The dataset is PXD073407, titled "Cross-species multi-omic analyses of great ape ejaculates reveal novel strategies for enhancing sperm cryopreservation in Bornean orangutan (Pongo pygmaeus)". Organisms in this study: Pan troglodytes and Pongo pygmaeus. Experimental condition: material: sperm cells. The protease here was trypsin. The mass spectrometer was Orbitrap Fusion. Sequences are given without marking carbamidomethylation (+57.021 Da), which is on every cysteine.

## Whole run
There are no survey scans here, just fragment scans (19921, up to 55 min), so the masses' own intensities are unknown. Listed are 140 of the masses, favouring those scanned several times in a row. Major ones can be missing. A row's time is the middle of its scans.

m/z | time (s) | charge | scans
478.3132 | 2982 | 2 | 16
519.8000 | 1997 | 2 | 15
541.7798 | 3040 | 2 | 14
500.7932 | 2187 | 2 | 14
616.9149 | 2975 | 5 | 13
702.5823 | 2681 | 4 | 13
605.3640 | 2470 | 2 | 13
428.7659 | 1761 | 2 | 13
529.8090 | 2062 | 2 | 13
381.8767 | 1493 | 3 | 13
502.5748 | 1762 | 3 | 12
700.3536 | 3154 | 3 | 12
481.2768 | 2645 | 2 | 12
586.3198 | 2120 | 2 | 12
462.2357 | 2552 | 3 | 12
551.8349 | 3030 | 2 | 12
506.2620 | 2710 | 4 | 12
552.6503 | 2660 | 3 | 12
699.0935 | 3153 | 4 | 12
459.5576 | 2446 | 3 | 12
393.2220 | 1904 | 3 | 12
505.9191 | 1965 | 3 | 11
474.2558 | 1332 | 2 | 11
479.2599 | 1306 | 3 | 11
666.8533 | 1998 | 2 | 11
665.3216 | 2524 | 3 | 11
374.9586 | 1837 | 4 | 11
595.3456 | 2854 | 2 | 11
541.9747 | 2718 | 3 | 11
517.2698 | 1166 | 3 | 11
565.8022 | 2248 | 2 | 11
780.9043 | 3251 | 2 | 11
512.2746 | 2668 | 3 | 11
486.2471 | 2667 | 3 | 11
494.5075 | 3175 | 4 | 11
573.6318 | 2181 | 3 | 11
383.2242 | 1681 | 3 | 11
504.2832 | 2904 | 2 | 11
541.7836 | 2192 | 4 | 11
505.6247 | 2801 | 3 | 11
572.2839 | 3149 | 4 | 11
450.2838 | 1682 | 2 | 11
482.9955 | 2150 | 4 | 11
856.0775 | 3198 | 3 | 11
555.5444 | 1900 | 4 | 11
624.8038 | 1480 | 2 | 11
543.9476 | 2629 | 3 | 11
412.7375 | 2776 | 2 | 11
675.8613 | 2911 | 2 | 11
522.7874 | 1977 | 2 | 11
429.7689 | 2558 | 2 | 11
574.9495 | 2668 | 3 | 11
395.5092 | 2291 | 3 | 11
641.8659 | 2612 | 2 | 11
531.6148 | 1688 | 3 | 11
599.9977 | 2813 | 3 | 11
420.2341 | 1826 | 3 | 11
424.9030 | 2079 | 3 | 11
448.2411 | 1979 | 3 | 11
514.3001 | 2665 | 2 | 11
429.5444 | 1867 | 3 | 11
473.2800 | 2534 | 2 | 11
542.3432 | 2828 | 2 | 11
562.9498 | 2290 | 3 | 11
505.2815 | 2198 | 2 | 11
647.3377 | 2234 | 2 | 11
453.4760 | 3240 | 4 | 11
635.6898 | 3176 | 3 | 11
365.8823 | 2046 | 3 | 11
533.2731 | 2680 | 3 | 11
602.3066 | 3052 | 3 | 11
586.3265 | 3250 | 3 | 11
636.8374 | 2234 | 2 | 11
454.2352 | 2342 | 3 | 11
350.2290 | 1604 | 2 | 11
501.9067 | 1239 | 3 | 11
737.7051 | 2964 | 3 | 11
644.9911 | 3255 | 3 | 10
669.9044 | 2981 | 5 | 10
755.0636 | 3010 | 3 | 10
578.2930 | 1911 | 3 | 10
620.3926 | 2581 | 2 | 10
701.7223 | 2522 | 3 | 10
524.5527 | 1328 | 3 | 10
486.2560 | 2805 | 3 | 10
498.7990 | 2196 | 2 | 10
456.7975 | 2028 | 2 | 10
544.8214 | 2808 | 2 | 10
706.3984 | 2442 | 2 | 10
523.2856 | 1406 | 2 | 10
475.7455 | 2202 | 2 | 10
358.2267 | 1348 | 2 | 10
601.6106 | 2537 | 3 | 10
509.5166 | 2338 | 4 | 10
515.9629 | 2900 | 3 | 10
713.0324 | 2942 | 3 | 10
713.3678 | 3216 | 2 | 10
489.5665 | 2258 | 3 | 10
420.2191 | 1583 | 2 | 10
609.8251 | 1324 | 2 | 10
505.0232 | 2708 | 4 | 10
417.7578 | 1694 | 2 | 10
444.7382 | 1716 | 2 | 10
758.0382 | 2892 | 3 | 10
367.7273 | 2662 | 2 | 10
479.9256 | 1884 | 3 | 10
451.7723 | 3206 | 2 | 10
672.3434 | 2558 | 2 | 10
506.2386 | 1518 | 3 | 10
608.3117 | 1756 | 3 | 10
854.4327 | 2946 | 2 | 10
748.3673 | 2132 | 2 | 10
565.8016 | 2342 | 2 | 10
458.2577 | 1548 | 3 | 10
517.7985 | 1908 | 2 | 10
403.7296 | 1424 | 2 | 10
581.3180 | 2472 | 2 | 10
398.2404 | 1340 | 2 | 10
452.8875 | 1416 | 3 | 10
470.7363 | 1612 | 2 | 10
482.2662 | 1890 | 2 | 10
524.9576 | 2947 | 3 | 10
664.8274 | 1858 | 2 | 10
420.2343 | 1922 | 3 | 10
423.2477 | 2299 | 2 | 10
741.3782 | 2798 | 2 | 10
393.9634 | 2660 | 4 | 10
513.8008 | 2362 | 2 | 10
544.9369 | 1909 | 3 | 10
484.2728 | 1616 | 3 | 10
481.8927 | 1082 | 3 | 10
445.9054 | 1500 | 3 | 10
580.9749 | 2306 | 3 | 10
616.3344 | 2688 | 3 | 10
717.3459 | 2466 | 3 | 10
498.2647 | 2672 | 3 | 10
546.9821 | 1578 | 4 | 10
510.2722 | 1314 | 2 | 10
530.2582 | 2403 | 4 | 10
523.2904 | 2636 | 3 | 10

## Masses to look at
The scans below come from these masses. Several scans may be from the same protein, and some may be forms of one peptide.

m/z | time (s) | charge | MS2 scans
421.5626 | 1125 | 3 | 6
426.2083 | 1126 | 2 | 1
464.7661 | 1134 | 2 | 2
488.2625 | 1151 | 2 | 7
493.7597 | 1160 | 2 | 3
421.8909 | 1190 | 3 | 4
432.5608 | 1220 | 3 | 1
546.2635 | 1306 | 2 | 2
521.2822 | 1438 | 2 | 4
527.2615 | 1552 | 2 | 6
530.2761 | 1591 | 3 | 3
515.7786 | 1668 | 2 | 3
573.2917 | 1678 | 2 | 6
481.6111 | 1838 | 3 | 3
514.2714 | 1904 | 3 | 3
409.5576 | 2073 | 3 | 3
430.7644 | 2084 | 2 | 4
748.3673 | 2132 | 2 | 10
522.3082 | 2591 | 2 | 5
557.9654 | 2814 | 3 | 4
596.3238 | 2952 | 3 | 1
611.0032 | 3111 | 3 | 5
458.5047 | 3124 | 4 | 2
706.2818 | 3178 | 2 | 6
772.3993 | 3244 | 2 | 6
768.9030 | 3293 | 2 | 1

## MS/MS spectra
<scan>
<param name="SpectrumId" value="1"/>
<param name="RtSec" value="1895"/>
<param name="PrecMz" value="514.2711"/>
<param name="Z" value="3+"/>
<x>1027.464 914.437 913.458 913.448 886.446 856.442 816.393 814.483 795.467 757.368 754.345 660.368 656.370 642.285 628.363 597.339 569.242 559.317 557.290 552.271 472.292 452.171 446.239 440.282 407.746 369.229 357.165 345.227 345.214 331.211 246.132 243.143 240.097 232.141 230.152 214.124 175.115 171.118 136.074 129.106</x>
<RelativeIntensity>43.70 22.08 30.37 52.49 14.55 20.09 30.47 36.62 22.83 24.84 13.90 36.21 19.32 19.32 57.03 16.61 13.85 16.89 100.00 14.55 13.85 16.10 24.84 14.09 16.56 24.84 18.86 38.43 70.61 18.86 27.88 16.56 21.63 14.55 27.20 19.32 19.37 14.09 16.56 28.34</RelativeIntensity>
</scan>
Assignments: 345.214 [y3]; 557.290 [y5]; 656.370 [y6]; 816.393 [y7]; 913.448 [y8]; 230.152 [b2]; 440.282 [b4]; 628.363 [b6]; 569.242 [internal-PCVPD]
Top candidate: TKLPSTPCVPDPTK
Assignment confidence: 0.99
Alternatives: n/a
From: Axonemal dynein light intermediate polypeptide 1 (DNALI1, A0A6D2XDM7, Pan troglodytes)

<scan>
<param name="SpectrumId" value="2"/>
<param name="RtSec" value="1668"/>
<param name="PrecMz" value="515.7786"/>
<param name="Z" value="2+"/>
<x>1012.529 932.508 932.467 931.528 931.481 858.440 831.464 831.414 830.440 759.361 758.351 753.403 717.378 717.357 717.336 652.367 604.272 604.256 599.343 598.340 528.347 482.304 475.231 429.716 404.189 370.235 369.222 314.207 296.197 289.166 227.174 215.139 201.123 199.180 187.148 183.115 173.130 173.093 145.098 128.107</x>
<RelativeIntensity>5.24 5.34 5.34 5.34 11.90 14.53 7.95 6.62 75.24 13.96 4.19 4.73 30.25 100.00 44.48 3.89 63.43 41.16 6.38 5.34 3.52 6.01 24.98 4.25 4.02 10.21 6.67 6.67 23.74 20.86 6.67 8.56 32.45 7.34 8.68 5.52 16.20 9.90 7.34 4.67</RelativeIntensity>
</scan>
Assignments: 289.166 [y2]; 404.189 [y3]; 475.231 [y4]; 604.272 [y5]; 717.357 [y6]; 830.440 [y7]; 931.481 [y8]; 201.123 [b2]; 314.207 [b3]; 183.115 [b2-H2O]; 296.197 [b3-H2O]; 173.130 [a2]; 199.180 [internal-IL-CO]; 215.139 [internal-TI]; 227.174 [internal-IL]
Top candidate: VTILEADNR
Assignment confidence: 0.99
Alternatives: n/a
From: Amine oxidase (IL4I1, A0A6D2X3D7, Pan troglodytes)

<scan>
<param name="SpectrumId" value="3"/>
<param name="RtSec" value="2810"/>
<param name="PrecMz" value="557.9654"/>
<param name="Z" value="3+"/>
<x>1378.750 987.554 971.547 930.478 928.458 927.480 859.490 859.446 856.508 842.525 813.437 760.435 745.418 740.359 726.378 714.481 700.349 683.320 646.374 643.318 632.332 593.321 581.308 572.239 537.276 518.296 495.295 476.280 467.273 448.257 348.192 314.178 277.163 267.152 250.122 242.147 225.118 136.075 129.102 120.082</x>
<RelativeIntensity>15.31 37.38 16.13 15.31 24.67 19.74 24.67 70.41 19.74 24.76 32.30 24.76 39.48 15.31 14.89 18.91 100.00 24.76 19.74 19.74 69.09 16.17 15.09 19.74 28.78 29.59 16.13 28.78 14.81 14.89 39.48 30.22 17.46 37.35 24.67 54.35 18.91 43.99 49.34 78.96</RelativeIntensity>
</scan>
Assignments: 348.192 [y3]; 518.296 [y5]; 632.332 [y6]; 745.418 [y7]; 537.276 [b4]; 700.349 [b5]; 813.437 [b6]; 927.480 [b7]; 129.102 [y1-H2O]; 683.320 [b5-NH3]; 120.082 [immonium F]; 136.075 [immonium Y]
Top candidate: KFFNYINLNAVSNK
Assignment confidence: 0.99
Alternatives: n/a
From: Calicin (CCIN, H2R6P2, Pan troglodytes)

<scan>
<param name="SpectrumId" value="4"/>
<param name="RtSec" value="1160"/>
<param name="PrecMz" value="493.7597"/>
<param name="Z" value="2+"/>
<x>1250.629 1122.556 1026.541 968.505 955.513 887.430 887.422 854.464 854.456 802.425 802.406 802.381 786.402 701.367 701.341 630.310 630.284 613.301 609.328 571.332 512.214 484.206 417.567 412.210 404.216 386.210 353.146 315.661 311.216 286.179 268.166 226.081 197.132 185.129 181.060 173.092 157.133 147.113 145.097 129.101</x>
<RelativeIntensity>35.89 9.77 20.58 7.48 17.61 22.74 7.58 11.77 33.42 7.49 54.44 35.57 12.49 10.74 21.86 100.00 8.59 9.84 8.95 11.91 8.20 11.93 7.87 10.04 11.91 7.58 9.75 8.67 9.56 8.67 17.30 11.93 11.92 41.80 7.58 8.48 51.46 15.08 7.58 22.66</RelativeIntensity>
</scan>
Assignments: 147.113 [y1]; 404.216 [y3]; 630.310 [y5]; 315.661 [y5++]; 701.341 [y6]; 802.406 [y7]; 185.129 [b2]; 286.179 [b3]; 129.101 [y1-H2O]; 386.210 [y3-H2O]; 268.166 [b3-H2O]; 157.133 [a2]; 145.097 [internal-TA-CO]; 173.092 [internal-TA]; 484.206 [internal-PEEQ]
Top candidate: ALTAPEEQK
Assignment confidence: 0.99
Alternatives: n/a
From: a variant or close relative of Leucine rich repeat containing 37, member A2 (LRRC37A2, K7CQL0, Pan troglodytes)

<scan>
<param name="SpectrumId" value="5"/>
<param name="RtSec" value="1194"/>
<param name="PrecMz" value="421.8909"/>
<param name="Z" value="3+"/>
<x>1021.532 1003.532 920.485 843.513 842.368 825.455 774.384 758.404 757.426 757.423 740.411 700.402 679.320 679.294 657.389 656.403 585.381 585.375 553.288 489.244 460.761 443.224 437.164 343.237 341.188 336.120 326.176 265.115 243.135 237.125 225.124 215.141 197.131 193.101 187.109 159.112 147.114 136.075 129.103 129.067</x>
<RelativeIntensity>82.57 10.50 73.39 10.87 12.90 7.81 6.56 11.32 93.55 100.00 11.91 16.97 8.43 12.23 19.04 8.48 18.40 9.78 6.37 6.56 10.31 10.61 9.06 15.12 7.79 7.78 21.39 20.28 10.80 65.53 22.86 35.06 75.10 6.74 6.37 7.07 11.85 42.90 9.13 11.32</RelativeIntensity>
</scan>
Assignments: 147.114 [y1]; 343.237 [y3]; 585.375 [y5]; 700.402 [y6]; 757.423 [y7]; 920.485 [y8]; 1021.532 [y9]; 243.135 [b2]; 679.294 [b6]; 129.103 [y1-H2O]; 1003.532 [y9-H2O]; 225.124 [b2-H2O]; 326.176 [b3-H2O]; 489.244 [b4-H2O]; 215.141 [a2]; 197.131 [internal-PV]; 336.120 [internal-YGN[+0.9840]]; 136.075 [immonium Y]
Top candidate: EITYGN[+0.9840]NKPVK
Assignment confidence: 0.95
Alternatives: n/a
From: Acrosin (A0A2I3SY85, Pan troglodytes)

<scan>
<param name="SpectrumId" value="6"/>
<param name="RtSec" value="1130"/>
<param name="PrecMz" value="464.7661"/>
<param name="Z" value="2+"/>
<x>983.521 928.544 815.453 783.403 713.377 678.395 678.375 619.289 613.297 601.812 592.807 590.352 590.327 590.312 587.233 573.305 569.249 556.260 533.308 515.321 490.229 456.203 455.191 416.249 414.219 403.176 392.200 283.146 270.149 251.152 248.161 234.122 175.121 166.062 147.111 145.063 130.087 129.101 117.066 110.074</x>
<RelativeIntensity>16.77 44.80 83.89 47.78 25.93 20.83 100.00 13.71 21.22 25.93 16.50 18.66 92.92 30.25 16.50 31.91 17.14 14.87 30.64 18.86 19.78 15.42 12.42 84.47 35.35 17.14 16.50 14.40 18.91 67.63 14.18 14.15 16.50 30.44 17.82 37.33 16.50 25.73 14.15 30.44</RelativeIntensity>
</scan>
Assignments: 147.111 [y1]; 248.161 [y2]; 416.249 [y4]; 515.321 [y5]; 678.375 [y6]; 815.453 [y7]; 251.152 [b2]; 414.219 [b3]; 129.101 [y1-H2O]; 130.087 [y1-NH3]; 110.074 [immonium H]
Top candidate: LHYVPATK
Assignment confidence: 0.99
Alternatives: n/a
From: Amine oxidase (IL4I1, A0A6D2X3D7, Pan troglodytes)

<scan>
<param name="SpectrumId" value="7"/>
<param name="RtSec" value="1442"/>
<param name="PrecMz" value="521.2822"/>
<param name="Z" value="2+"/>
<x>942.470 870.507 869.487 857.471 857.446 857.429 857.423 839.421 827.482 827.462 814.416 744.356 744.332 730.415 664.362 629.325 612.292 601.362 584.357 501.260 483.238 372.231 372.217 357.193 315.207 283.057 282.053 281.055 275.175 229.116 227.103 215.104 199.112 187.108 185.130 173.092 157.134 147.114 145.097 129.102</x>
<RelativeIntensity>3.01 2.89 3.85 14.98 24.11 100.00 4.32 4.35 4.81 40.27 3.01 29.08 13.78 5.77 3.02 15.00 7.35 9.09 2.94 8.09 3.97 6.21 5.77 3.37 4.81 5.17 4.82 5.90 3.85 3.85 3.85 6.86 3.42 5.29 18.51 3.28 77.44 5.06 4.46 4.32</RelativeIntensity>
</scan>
Assignments: 147.114 [y1]; 315.207 [y3]; 372.231 [y4]; 501.260 [y5]; 629.325 [y6]; 744.356 [y7]; 857.429 [y8]; 185.130 [b2]; 129.102 [y1-H2O]; 612.292 [y6-NH3]; 839.421 [y8-H2O]; 157.134 [a2]
Top candidate: AILDQEGPAK
Assignment confidence: 0.99
Alternatives: n/a
From: Tektin (TEKT1, H2QC16, Pan troglodytes)

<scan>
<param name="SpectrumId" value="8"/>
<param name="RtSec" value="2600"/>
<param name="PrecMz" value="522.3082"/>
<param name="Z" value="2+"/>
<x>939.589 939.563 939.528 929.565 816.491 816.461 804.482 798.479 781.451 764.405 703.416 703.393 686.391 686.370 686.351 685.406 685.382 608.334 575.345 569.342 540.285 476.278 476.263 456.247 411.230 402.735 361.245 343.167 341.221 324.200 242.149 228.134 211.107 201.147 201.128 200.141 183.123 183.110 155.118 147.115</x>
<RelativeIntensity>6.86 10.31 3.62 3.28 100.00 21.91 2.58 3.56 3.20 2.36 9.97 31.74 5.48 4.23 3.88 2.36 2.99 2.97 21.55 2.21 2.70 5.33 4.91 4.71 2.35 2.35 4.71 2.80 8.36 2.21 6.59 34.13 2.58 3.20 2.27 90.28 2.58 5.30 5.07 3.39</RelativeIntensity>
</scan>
Assignments: 147.115 [y1]; 361.245 [y3]; 476.278 [y4]; 575.345 [y5]; 703.393 [y6]; 816.491 [y7]; 929.565 [y8]; 228.134 [b2]; 341.221 [b3]; 685.382 [y6-H2O]; 686.370 [y6-NH3]; 798.479 [y7-H2O]; 211.107 [b2-NH3]; 324.200 [b3-NH3]; 200.141 [a2]; 456.247 [internal-LQVD]
Top candidate: NLLQVDLTK
Assignment confidence: 0.99
Alternatives: n/a
From: cAMP-dependent protein kinase (PRKACB, H2R1G3, Pan troglodytes)

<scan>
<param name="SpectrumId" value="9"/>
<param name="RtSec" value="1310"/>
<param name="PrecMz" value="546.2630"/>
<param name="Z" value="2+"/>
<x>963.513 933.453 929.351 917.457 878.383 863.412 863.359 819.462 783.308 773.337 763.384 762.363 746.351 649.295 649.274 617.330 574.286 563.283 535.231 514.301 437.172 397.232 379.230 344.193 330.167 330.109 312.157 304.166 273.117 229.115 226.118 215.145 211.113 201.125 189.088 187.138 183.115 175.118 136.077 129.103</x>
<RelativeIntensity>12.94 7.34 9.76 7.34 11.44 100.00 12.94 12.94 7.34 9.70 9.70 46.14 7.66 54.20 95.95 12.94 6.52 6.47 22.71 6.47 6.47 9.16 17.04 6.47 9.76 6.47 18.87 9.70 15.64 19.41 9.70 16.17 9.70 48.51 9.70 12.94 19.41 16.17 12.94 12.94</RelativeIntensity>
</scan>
Assignments: 175.118 [y1]; 304.166 [y2]; 535.231 [y4]; 649.274 [y5]; 762.363 [y6]; 863.412 [y7]; 229.115 [b2]; 330.167 [b3]; 312.157 [b3-H2O]; 201.125 [a2]
Top candidate: EVTINCAER
Assignment confidence: 0.99
Alternatives: n/a
From: Axonemal dynein light intermediate polypeptide 1 (DNALI1, A0A6D2XDM7, Pan troglodytes)

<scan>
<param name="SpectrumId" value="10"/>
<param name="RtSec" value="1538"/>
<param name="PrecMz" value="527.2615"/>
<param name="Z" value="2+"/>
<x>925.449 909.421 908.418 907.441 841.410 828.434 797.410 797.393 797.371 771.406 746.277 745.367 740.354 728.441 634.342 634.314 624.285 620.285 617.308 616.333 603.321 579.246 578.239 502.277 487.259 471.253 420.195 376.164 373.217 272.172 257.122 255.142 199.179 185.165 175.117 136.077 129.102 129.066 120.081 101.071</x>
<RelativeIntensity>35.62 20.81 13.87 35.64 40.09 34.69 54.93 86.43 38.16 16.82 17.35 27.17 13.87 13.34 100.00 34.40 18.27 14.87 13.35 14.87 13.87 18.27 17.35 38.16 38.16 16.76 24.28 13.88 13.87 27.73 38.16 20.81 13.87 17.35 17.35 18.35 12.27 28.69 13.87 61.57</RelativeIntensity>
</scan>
Assignments: 175.117 [y1]; 272.172 [y2]; 373.217 [y3]; 487.259 [y4]; 634.342 [y5]; 797.393 [y6]; 925.449 [y7]; 129.066 [b2]; 257.122 [b3]; 420.195 [b4]; 255.142 [y2-NH3]; 617.308 [y5-NH3]; 907.441 [y7-H2O]; 908.418 [y7-NH3]; 101.071 [a2]; 120.081 [immonium F]; 136.077 [immonium Y]
Top candidate: GAQYFNTPR
Assignment confidence: 0.99
Alternatives: n/a
From: Calicin (CCIN, H2R6P2, Pan troglodytes)

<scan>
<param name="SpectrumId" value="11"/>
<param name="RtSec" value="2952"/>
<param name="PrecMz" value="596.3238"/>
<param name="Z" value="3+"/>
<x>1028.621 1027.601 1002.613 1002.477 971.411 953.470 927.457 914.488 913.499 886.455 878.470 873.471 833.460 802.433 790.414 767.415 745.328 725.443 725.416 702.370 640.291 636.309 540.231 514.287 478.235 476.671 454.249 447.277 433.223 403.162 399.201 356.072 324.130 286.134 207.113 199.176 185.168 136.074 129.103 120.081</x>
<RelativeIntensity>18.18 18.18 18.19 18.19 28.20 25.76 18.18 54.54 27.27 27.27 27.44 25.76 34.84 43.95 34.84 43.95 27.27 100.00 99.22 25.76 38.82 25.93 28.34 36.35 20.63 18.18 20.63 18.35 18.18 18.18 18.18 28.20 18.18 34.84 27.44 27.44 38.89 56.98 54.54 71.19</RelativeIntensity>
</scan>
Assignments: none
Top candidate: unidentified

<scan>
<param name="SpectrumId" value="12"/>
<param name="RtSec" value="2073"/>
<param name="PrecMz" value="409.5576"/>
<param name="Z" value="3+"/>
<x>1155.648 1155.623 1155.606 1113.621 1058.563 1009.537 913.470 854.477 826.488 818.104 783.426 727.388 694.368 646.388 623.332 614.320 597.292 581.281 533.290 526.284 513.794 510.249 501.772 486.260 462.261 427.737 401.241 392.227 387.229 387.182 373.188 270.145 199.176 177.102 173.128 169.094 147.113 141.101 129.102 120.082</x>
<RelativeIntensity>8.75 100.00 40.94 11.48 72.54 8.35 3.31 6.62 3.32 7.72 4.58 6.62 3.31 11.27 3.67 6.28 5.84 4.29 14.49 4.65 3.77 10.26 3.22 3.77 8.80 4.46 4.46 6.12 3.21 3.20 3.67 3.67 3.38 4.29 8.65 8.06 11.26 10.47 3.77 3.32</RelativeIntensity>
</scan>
Assignments: 147.113 [y1]; 462.261 [y4]; 533.290 [y5]; 646.388 [y6]; 783.426 [y7]; 392.227 [y7++]; 854.477 [y8]; 427.737 [y8++]; 1058.563 [y10]; 1155.623 [y11]; 169.094 [b2]; 373.188 [b4]; 581.281 [b6]; 694.368 [b7]; 129.102 [y1-H2O]; 141.101 [a2]; 510.249 [internal-PGFAH]; 623.332 [internal-PGFAHL]; 120.082 [immonium F]
Top candidate: APGFAHLASLDK
Assignment confidence: 0.99
Alternatives: n/a
From: NADH dehydrogenase [ubiquinone] iron-sulfur protein 2, mitochondrial (NDUFS2, Q0MQG3, Pongo pygmaeus)

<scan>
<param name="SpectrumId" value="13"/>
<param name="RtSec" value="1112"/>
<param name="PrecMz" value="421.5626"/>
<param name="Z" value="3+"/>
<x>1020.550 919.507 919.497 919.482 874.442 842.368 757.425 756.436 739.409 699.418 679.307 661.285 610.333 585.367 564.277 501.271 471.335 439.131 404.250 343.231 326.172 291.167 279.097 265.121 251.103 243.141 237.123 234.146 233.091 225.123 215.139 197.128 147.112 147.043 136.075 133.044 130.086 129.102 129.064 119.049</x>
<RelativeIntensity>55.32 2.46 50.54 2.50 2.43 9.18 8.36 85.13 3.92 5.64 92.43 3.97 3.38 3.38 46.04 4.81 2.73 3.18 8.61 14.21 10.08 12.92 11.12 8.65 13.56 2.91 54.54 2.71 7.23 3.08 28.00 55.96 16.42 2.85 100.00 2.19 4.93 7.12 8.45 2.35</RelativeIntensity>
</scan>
Against scan 5, the neutral mass is about 0.98 Da lighter. The peaks in common include scan 5's y1, y3 and y5. Moved by the same mass: scan 5's y6 to 699.418, y7 to 756.436, y8 to 919.497, y9 to 1020.550.
Assignments: 147.112 [y1]; 343.231 [y3]; 471.335 [y4]; 585.367 [y5]; 699.418 [y6]; 756.436 [y7]; 919.497 [y8]; 1020.550 [y9]; 564.277 [b5]; 129.102 [y1-H2O]; 130.086 [y1-NH3]; 739.409 [y7-NH3]; 225.123 [b2-H2O]; 326.172 [b3-H2O]; 661.285 [b6-NH3]; 215.139 [a2]; 197.128 [internal-PV]; 237.123 [internal-TY-CO]; 265.121 [internal-TY]; 136.075 [immonium Y]
Top candidate: EITYGNNKPVK
Assignment confidence: 0.99
Alternatives: n/a
From: Acrosin (A0A2I3SY85, Pan troglodytes)
Another precursor seems to contribute: YDCLGSK/2 at m/z 421.69, with 234.146 [y2]; 279.097 [b2]; 291.167 [y3]; 404.250 [y4]; 439.131 [b3]; 679.307 [y6]

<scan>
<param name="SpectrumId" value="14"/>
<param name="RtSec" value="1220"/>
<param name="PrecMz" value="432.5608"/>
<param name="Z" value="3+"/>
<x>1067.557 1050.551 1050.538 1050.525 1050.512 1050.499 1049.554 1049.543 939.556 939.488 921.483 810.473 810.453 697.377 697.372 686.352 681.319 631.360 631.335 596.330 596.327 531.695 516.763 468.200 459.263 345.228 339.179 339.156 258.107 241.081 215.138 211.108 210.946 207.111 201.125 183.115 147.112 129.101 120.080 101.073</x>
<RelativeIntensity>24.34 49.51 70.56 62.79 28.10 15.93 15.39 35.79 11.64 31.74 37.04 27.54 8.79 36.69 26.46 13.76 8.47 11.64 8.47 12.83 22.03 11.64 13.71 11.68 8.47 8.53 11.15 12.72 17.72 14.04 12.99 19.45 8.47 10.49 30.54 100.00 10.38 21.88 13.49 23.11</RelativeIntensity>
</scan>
Assignments: 345.228 [y3]; 459.263 [y4]; 596.327 [y5]; 697.372 [y6]; 810.453 [y7]; 939.488 [y8]; 1067.557 [y9]; 1050.525 [b9]; 921.483 [y8-H2O]; 1049.554 [y9-H2O]; 1050.538 [y9-NH3]; 211.108 [b2-H2O]; 468.200 [b4-H2O]; 516.763 [b9-H2O++]; 201.125 [a2]; 215.138 [internal-IT]; 258.107 [internal-QE]
Top candidate: EVQEITHNVAR
Assignment confidence: 0.99
Alternatives: n/a
From: Tektin (TEKT1, H2QC16, Pan troglodytes)

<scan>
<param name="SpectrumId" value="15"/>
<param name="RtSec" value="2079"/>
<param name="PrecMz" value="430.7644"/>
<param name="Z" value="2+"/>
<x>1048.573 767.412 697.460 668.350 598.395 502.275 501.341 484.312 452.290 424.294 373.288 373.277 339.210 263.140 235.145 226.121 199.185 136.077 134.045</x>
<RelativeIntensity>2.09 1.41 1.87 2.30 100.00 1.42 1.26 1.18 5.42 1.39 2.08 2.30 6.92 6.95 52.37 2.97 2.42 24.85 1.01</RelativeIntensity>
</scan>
Assignments: 373.277 [y3]; 501.341 [y4]; 598.395 [y5]; 697.460 [y6]; 263.140 [b2]; 484.312 [y4-NH3]; 235.145 [a2]; 226.121 [internal-PQ]; 452.290 [internal-PQLL]; 136.077 [immonium Y]
Top candidate: YVPQLLK
Assignment confidence: 0.99
Alternatives: n/a
From: NAD(P)(+)--arginine ADP-ribosyltransferase (ART3, A0A6D2X3L4, Pan troglodytes)

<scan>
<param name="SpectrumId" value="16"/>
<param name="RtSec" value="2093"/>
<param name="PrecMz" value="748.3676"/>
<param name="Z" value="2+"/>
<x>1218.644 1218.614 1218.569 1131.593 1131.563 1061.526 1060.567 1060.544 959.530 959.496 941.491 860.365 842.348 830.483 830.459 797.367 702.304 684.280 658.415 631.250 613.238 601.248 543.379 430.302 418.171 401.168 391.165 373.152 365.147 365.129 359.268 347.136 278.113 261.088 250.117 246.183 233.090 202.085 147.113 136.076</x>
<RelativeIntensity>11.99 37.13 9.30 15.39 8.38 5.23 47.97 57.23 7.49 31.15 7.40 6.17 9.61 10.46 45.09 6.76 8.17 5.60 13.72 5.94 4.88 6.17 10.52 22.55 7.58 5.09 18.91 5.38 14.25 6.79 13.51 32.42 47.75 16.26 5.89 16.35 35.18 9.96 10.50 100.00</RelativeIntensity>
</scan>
Assignments: 147.113 [y1]; 246.183 [y2]; 359.268 [y3]; 430.302 [y4]; 543.379 [y5]; 658.415 [y6]; 830.459 [y8]; 959.496 [y9]; 1060.544 [y10]; 1131.593 [y11]; 1218.614 [y12]; 278.113 [b2]; 365.147 [b3]; 941.491 [y9-H2O]; 261.088 [b2-NH3]; 347.136 [b3-H2O]; 418.171 [b4-H2O]; 250.117 [a2]; 401.168 [internal-GN[+0.9840]DI]; 136.076 [immonium Y]
Top candidate: YNSATEGN[+0.9840]DIALVK
Assignment confidence: 0.98
Alternatives: n/a
From: Acrosin (A0A2I3SY85, Pan troglodytes)

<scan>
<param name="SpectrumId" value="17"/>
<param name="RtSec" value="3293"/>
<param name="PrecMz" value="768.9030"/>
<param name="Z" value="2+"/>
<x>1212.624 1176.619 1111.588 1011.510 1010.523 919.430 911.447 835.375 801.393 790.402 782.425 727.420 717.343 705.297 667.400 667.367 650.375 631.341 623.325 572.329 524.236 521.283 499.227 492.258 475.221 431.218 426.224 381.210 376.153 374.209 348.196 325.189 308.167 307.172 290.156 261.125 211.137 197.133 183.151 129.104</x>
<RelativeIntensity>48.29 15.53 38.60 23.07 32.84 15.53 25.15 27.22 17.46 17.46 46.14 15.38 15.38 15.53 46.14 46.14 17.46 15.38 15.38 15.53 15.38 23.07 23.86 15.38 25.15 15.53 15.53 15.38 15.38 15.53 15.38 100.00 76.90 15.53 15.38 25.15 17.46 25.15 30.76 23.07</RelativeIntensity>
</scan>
Assignments: 782.425 [y6]; 911.447 [y7]; 1010.523 [y8]; 1111.588 [y9]; 1212.624 [y10]; 325.189 [b3]; 129.104 [y1-H2O]; 308.167 [b3-NH3]; 374.209 [internal-PYL]; 376.153 [internal-DPY]; 431.218 [internal-TTVE]; 521.283 [internal-PYLF]
Top candidate: NPLTTVEDPYLFK
Assignment confidence: 0.90
Alternatives: n/a
From: Leucine rich repeat containing 37, member A2 (LRRC37A2, K7CQL0, Pan troglodytes)

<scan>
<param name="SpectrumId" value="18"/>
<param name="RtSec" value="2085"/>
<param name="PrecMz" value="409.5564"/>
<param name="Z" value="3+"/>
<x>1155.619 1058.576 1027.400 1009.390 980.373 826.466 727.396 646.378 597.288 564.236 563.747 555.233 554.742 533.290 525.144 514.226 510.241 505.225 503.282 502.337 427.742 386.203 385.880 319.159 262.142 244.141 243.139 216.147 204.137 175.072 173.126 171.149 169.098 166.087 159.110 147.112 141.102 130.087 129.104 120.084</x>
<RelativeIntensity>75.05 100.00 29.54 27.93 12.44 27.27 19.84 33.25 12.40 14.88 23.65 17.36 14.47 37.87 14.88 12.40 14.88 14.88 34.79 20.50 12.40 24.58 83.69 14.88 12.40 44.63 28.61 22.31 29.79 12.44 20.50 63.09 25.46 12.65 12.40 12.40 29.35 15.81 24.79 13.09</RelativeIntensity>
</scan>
The same precursor as scan 12 and at about the same time. Shared peaks include that scan's b2, y1, y5, y6, y8++, y10 and y11.
Assignments: 147.112 [y1]; 262.142 [y2]; 533.290 [y5]; 646.378 [y6]; 427.742 [y8++]; 1058.576 [y10]; 1155.619 [y11]; 385.880 [y11+++]; 169.098 [b2]; 129.104 [y1-H2O]; 130.087 [y1-NH3]; 141.102 [a2]
Top candidate: APGFAHLASLDK
Assignment confidence: 0.99
Alternatives: n/a
From: NADH dehydrogenase [ubiquinone] iron-sulfur protein 2, mitochondrial (NDUFS2, Q0MQG3, Pongo pygmaeus)

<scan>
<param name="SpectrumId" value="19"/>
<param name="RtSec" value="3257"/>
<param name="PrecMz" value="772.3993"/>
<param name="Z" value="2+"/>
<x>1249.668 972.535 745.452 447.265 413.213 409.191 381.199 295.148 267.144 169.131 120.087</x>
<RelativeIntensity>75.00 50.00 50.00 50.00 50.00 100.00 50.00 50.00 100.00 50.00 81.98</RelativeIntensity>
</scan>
Assignments: 447.265 [y4]; 1249.668 [y11]; 295.148 [b2]; 409.191 [b3]; 381.199 [a3]
Top candidate: FFNYINLNAVSNK
Assignment confidence: 0.90
Alternatives: n/a
From: Calicin (CCIN, H2R6P2, Pan troglodytes)

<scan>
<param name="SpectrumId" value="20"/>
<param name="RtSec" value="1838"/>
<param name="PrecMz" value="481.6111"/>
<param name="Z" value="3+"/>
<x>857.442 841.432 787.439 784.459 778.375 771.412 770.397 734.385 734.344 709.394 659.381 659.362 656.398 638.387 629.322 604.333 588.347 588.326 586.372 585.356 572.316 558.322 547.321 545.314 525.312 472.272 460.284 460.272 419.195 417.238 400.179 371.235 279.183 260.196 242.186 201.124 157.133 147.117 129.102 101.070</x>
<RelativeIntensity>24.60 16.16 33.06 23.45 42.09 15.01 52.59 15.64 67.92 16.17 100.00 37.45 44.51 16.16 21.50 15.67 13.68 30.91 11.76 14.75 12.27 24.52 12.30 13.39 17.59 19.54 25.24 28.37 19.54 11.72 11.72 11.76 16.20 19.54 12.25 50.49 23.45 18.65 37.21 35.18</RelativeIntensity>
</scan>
Assignments: 260.196 [y2]; 460.272 [y4]; 588.326 [y5]; 659.381 [y6]; 787.439 [y7]; 242.186 [b2]; 371.235 [b3]; 472.272 [b4]; 585.356 [b5]; 656.398 [b6]; 784.459 [b7]; 129.102 [y1-H2O]; 770.397 [y7-NH3]; 841.432 [y8-NH3]; 638.387 [b6-H2O]; 400.179 [internal-AQAE]; 101.070 [immonium Q]
Top candidate: LKETLAQAQAELK
Assignment confidence: 0.99
Alternatives: n/a
From: Tektin (TEKT1, H2QC16, Pan troglodytes)

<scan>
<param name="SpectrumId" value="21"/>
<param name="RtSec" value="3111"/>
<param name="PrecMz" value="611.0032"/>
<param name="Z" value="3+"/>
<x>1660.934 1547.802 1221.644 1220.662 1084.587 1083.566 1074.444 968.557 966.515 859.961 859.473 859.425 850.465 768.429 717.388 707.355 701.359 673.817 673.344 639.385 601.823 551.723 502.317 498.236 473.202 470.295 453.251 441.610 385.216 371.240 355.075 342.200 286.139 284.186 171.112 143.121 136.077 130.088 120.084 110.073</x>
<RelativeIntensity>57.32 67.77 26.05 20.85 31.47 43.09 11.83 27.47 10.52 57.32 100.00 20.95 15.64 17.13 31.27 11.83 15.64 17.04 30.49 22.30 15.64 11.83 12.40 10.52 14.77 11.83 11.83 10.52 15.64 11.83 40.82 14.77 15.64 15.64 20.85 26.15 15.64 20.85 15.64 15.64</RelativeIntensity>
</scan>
Assignments: 502.317 [y4]; 639.385 [y5]; 768.429 [y6]; 968.557 [y8]; 1083.566 [y9]; 1547.802 [y13]; 859.473 [y15++]; 171.112 [b2]; 130.088 [y1-NH3]; 850.465 [y7-NH3]; 601.823 [y10-H2O++]; 286.139 [internal-GID]; 342.200 [internal-IDL]; 110.073 [immonium H]
Top candidate: IGIDLVHDTVEHELIK
Assignment confidence: 0.99
Alternatives: n/a
From: Tektin (TEKT1, H2QC16, Pan troglodytes)

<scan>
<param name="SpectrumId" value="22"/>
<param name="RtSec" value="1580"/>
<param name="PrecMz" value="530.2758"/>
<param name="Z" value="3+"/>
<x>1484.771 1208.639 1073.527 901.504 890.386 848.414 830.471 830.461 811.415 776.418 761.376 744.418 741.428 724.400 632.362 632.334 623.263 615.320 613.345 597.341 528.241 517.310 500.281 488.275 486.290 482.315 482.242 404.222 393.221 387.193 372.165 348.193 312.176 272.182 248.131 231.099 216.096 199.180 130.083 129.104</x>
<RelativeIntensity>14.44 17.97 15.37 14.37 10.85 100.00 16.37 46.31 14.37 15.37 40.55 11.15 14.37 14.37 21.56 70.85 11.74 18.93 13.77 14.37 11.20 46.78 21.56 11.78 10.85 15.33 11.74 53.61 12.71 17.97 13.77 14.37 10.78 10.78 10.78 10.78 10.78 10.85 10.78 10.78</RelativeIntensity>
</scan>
Assignments: 404.222 [y3]; 517.310 [y4]; 632.334 [y5]; 761.376 [y6]; 848.414 [y7]; 500.281 [b4]; 613.345 [b5]; 741.428 [b6]; 387.193 [y3-NH3]; 615.320 [y5-NH3]; 724.400 [b6-NH3]; 811.415 [b7-NH3]; 528.241 [b9-NH3++]; 216.096 [internal-QS]
Top candidate: LKEELQSEDLQTR
Assignment confidence: 0.99
Alternatives: n/a
From: RSPH14 isoform 2 (RSPH14, A0A6D2XTS3, Pan troglodytes)

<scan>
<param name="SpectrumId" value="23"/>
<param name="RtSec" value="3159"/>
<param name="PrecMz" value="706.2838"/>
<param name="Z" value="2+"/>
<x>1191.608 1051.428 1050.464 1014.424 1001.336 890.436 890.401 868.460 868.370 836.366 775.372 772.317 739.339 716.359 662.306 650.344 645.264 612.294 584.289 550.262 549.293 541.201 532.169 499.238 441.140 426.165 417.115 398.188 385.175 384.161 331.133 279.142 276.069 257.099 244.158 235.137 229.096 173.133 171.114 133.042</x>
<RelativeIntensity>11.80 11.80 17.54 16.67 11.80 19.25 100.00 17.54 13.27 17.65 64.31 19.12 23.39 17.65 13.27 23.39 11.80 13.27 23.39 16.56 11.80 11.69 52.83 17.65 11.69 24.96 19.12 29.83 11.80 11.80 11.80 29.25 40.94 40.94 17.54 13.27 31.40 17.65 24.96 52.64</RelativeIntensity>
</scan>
Assignments: none
Top candidate: no confident match

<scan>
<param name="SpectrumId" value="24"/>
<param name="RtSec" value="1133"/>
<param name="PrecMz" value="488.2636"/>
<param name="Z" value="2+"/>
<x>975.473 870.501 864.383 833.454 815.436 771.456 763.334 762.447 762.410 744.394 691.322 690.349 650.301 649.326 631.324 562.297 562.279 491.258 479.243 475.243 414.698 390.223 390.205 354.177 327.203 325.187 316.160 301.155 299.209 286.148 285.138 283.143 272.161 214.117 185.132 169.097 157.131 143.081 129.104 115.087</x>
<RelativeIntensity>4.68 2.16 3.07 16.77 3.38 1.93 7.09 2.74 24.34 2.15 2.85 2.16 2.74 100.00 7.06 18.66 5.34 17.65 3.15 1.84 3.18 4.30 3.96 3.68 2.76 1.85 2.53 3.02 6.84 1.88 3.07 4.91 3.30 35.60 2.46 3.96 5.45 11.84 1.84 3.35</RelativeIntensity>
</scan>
Assignments: 390.205 [y4]; 491.258 [y5]; 562.297 [y6]; 649.326 [y7]; 762.410 [y8]; 833.454 [y9]; 143.081 [b2]; 214.117 [b3]; 327.203 [b4]; 744.394 [b9]; 286.148 [y3-NH3]; 631.324 [y7-H2O]; 316.160 [y7-H2O++]; 815.436 [y9-H2O]; 115.087 [a2]; 299.209 [a4]; 272.161 [internal-ALS]
Top candidate: AAALSATSAGR
Assignment confidence: 0.99
Alternatives: n/a
From: Calicin (CCIN, H2R6P2, Pan troglodytes)

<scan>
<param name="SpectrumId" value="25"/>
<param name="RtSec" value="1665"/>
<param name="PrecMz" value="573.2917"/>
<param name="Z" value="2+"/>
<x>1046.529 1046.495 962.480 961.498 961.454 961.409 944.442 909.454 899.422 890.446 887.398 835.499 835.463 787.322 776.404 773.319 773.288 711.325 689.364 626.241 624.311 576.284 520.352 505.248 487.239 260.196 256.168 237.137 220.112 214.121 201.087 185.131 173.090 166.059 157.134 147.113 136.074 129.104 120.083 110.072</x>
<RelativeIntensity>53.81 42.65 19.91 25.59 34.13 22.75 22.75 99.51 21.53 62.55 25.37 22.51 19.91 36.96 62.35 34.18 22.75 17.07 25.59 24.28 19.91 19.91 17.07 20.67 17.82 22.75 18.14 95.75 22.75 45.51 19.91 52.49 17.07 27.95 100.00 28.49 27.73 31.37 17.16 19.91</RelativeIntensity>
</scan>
Assignments: 147.113 [y1]; 260.196 [y2]; 520.352 [y4]; 909.454 [y7]; 1046.495 [y8]; 237.137 [b2]; 626.241 [b5]; 129.104 [y1-H2O]; 110.072 [immonium H]; 120.083 [immonium F]
Top candidate: VHCNDFLIK
Assignment confidence: 0.99
Alternatives: n/a
From: Calicin (CCIN, H2R6P2, Pan troglodytes)

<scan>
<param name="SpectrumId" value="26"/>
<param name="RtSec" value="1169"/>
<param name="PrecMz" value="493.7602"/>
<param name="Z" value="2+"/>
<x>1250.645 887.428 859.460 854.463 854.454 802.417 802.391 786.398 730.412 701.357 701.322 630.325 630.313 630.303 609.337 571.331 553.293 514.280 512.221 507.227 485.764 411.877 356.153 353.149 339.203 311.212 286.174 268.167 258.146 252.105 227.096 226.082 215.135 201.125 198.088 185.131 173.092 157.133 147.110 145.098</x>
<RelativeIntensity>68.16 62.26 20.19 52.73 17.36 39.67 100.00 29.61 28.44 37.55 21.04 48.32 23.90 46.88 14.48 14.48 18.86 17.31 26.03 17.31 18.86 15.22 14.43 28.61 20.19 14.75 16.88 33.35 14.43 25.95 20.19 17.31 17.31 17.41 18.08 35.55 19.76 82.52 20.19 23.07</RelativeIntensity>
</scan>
Same precursor as scan 4 and at about the same time. Recurring here: scan 4's b2, b3, y1, y5, y6 and y7.
Assignments: 147.110 [y1]; 630.313 [y5]; 701.357 [y6]; 802.391 [y7]; 185.131 [b2]; 286.174 [b3]; 258.146 [y2-NH3]; 268.167 [b3-H2O]; 339.203 [b4-H2O]; 157.133 [a2]
Top candidate: ALTAPEEQK
Assignment confidence: 0.95
Alternatives: n/a
From: a variant or close relative of Leucine rich repeat containing 37, member A2 (LRRC37A2, K7CQL0, Pan troglodytes)

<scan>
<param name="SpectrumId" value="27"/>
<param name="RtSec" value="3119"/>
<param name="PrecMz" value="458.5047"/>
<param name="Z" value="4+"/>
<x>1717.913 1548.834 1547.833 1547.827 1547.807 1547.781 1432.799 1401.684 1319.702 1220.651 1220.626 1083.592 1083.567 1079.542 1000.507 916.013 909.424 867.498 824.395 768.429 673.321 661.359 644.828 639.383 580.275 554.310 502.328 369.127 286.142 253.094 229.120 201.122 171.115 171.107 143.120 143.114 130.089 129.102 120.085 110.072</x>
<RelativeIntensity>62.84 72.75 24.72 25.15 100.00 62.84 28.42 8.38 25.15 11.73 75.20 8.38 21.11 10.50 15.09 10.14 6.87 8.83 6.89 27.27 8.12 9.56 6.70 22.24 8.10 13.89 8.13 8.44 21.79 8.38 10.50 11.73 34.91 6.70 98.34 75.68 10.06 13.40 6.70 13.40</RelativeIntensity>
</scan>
The same neutral mass as scan 21, in a different charge state and at about the same time. Recurring here: scan 21's b2, y4, y5, y6, y9 and y13.
Assignments: 502.328 [y4]; 639.383 [y5]; 768.429 [y6]; 867.498 [y7]; 1083.567 [y9]; 1220.626 [y10]; 1319.702 [y11]; 1432.799 [y12]; 1547.807 [y13]; 554.310 [y14+++]; 1717.913 [y15]; 171.115 [b2]; 129.102 [y1-H2O]; 130.089 [y1-NH3]; 143.120 [a2]; 916.013 [precursor++]; 201.122 [internal-TV]; 229.120 [internal-ID]; 253.094 [internal-HD]; 286.142 [internal-GID]; 110.072 [immonium H]
Top candidate: IGIDLVHDTVEHELIK
Assignment confidence: 0.99
Alternatives: n/a
From: Tektin (TEKT1, H2QC16, Pan troglodytes)

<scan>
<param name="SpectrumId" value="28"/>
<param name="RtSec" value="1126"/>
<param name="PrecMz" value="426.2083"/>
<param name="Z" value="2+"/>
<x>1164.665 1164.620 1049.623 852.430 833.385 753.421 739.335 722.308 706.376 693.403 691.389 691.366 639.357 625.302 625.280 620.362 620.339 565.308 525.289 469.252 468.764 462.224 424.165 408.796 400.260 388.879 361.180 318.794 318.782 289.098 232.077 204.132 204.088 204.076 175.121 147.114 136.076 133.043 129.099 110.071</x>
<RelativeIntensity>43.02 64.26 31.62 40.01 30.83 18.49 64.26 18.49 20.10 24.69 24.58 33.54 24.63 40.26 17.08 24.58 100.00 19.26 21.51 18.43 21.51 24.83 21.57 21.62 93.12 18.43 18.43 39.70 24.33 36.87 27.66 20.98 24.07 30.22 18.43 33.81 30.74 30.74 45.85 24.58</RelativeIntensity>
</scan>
Assignments: 147.114 [y1]; 204.132 [y2]; 400.260 [y4]; 620.339 [y6]; 691.366 [y7]; 232.077 [b2]; 289.098 [b3]; 133.043 [a1]; 204.076 [a2]; 136.076 [immonium Y]
Top candidate: CAGYPVGK
Assignment confidence: 0.99
Alternatives: n/a
From: Acrosin (A0A2I3SY85, Pan troglodytes)

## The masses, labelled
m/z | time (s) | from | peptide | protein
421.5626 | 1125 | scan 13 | EITYGNNKPVK | Acrosin (A0A2I3SY85)
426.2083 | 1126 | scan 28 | CAGYPVGK | Acrosin (A0A2I3SY85)
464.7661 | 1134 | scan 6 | LHYVPATK | IL4I1
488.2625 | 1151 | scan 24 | AAALSATSAGR | CCIN
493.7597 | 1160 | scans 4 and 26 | ALTAPEEQK | a variant or close relative of LRRC37A2
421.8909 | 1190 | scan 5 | EITYGN[+0.9840]NKPVK | Acrosin (A0A2I3SY85)
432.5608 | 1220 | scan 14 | EVQEITHNVAR | TEKT1
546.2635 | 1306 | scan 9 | EVTINCAER | DNALI1
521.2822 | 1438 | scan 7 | AILDQEGPAK | TEKT1
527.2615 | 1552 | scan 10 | GAQYFNTPR | CCIN
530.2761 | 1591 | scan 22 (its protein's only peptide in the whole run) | LKEELQSEDLQTR | RSPH14 (rests on one peptide)
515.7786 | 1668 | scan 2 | VTILEADNR | IL4I1
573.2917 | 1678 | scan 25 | VHCNDFLIK | CCIN
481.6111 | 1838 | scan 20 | LKETLAQAQAELK | TEKT1
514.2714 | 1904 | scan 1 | TKLPSTPCVPDPTK | DNALI1
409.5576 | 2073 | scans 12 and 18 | APGFAHLASLDK | NDUFS2
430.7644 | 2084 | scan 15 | YVPQLLK | ART3
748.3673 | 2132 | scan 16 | YNSATEGN[+0.9840]DIALVK | Acrosin (A0A2I3SY85)
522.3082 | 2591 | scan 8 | NLLQVDLTK | PRKACB
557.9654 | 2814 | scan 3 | KFFNYINLNAVSNK | CCIN
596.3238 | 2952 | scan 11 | unknown | -
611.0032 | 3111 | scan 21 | IGIDLVHDTVEHELIK | TEKT1
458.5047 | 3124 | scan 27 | IGIDLVHDTVEHELIK | TEKT1
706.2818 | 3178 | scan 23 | unknown | -
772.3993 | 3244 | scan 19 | FFNYINLNAVSNK | CCIN
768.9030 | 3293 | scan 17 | NPLTTVEDPYLFK | LRRC37A2

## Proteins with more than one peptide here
- Scans 1 and 9: 2 peptides of Axonemal dynein light intermediate polypeptide 1 (DNALI1, A0A6D2XDM7, Pan troglodytes). These scans cover residues 72-85 and 160-168 of its 280 residues.
- Scans 2 and 6: 2 peptides of Amine oxidase (IL4I1, A0A6D2X3D7, Pan troglodytes). These scans cover residues 107-115 and 369-376 of its 589 residues.
- Scans 3, 10, 19, 24 and 25: 5 peptides of Calicin (CCIN, H2R6P2, Pan troglodytes). These scans cover residues 107-115, 118-126, 218-231 and 317-327 of its 588 residues.
- Scans 4, 17 and 26: 2 peptides of Leucine rich repeat containing 37, member A2 (LRRC37A2, K7CQL0, Pan troglodytes) or of its close relatives.
- Scans 5, 13, 16 and 28: 3 peptides of Acrosin (A0A2I3SY85, Pan troglodytes). These scans cover residues 107-117, 134-147 and 225-232 of its 419 residues.
- Scans 7, 14, 20, 21 and 27: 4 peptides of Tektin (TEKT1, H2QC16, Pan troglodytes). These scans cover residues 123-138, 302-311 and 340-363 of its 418 residues.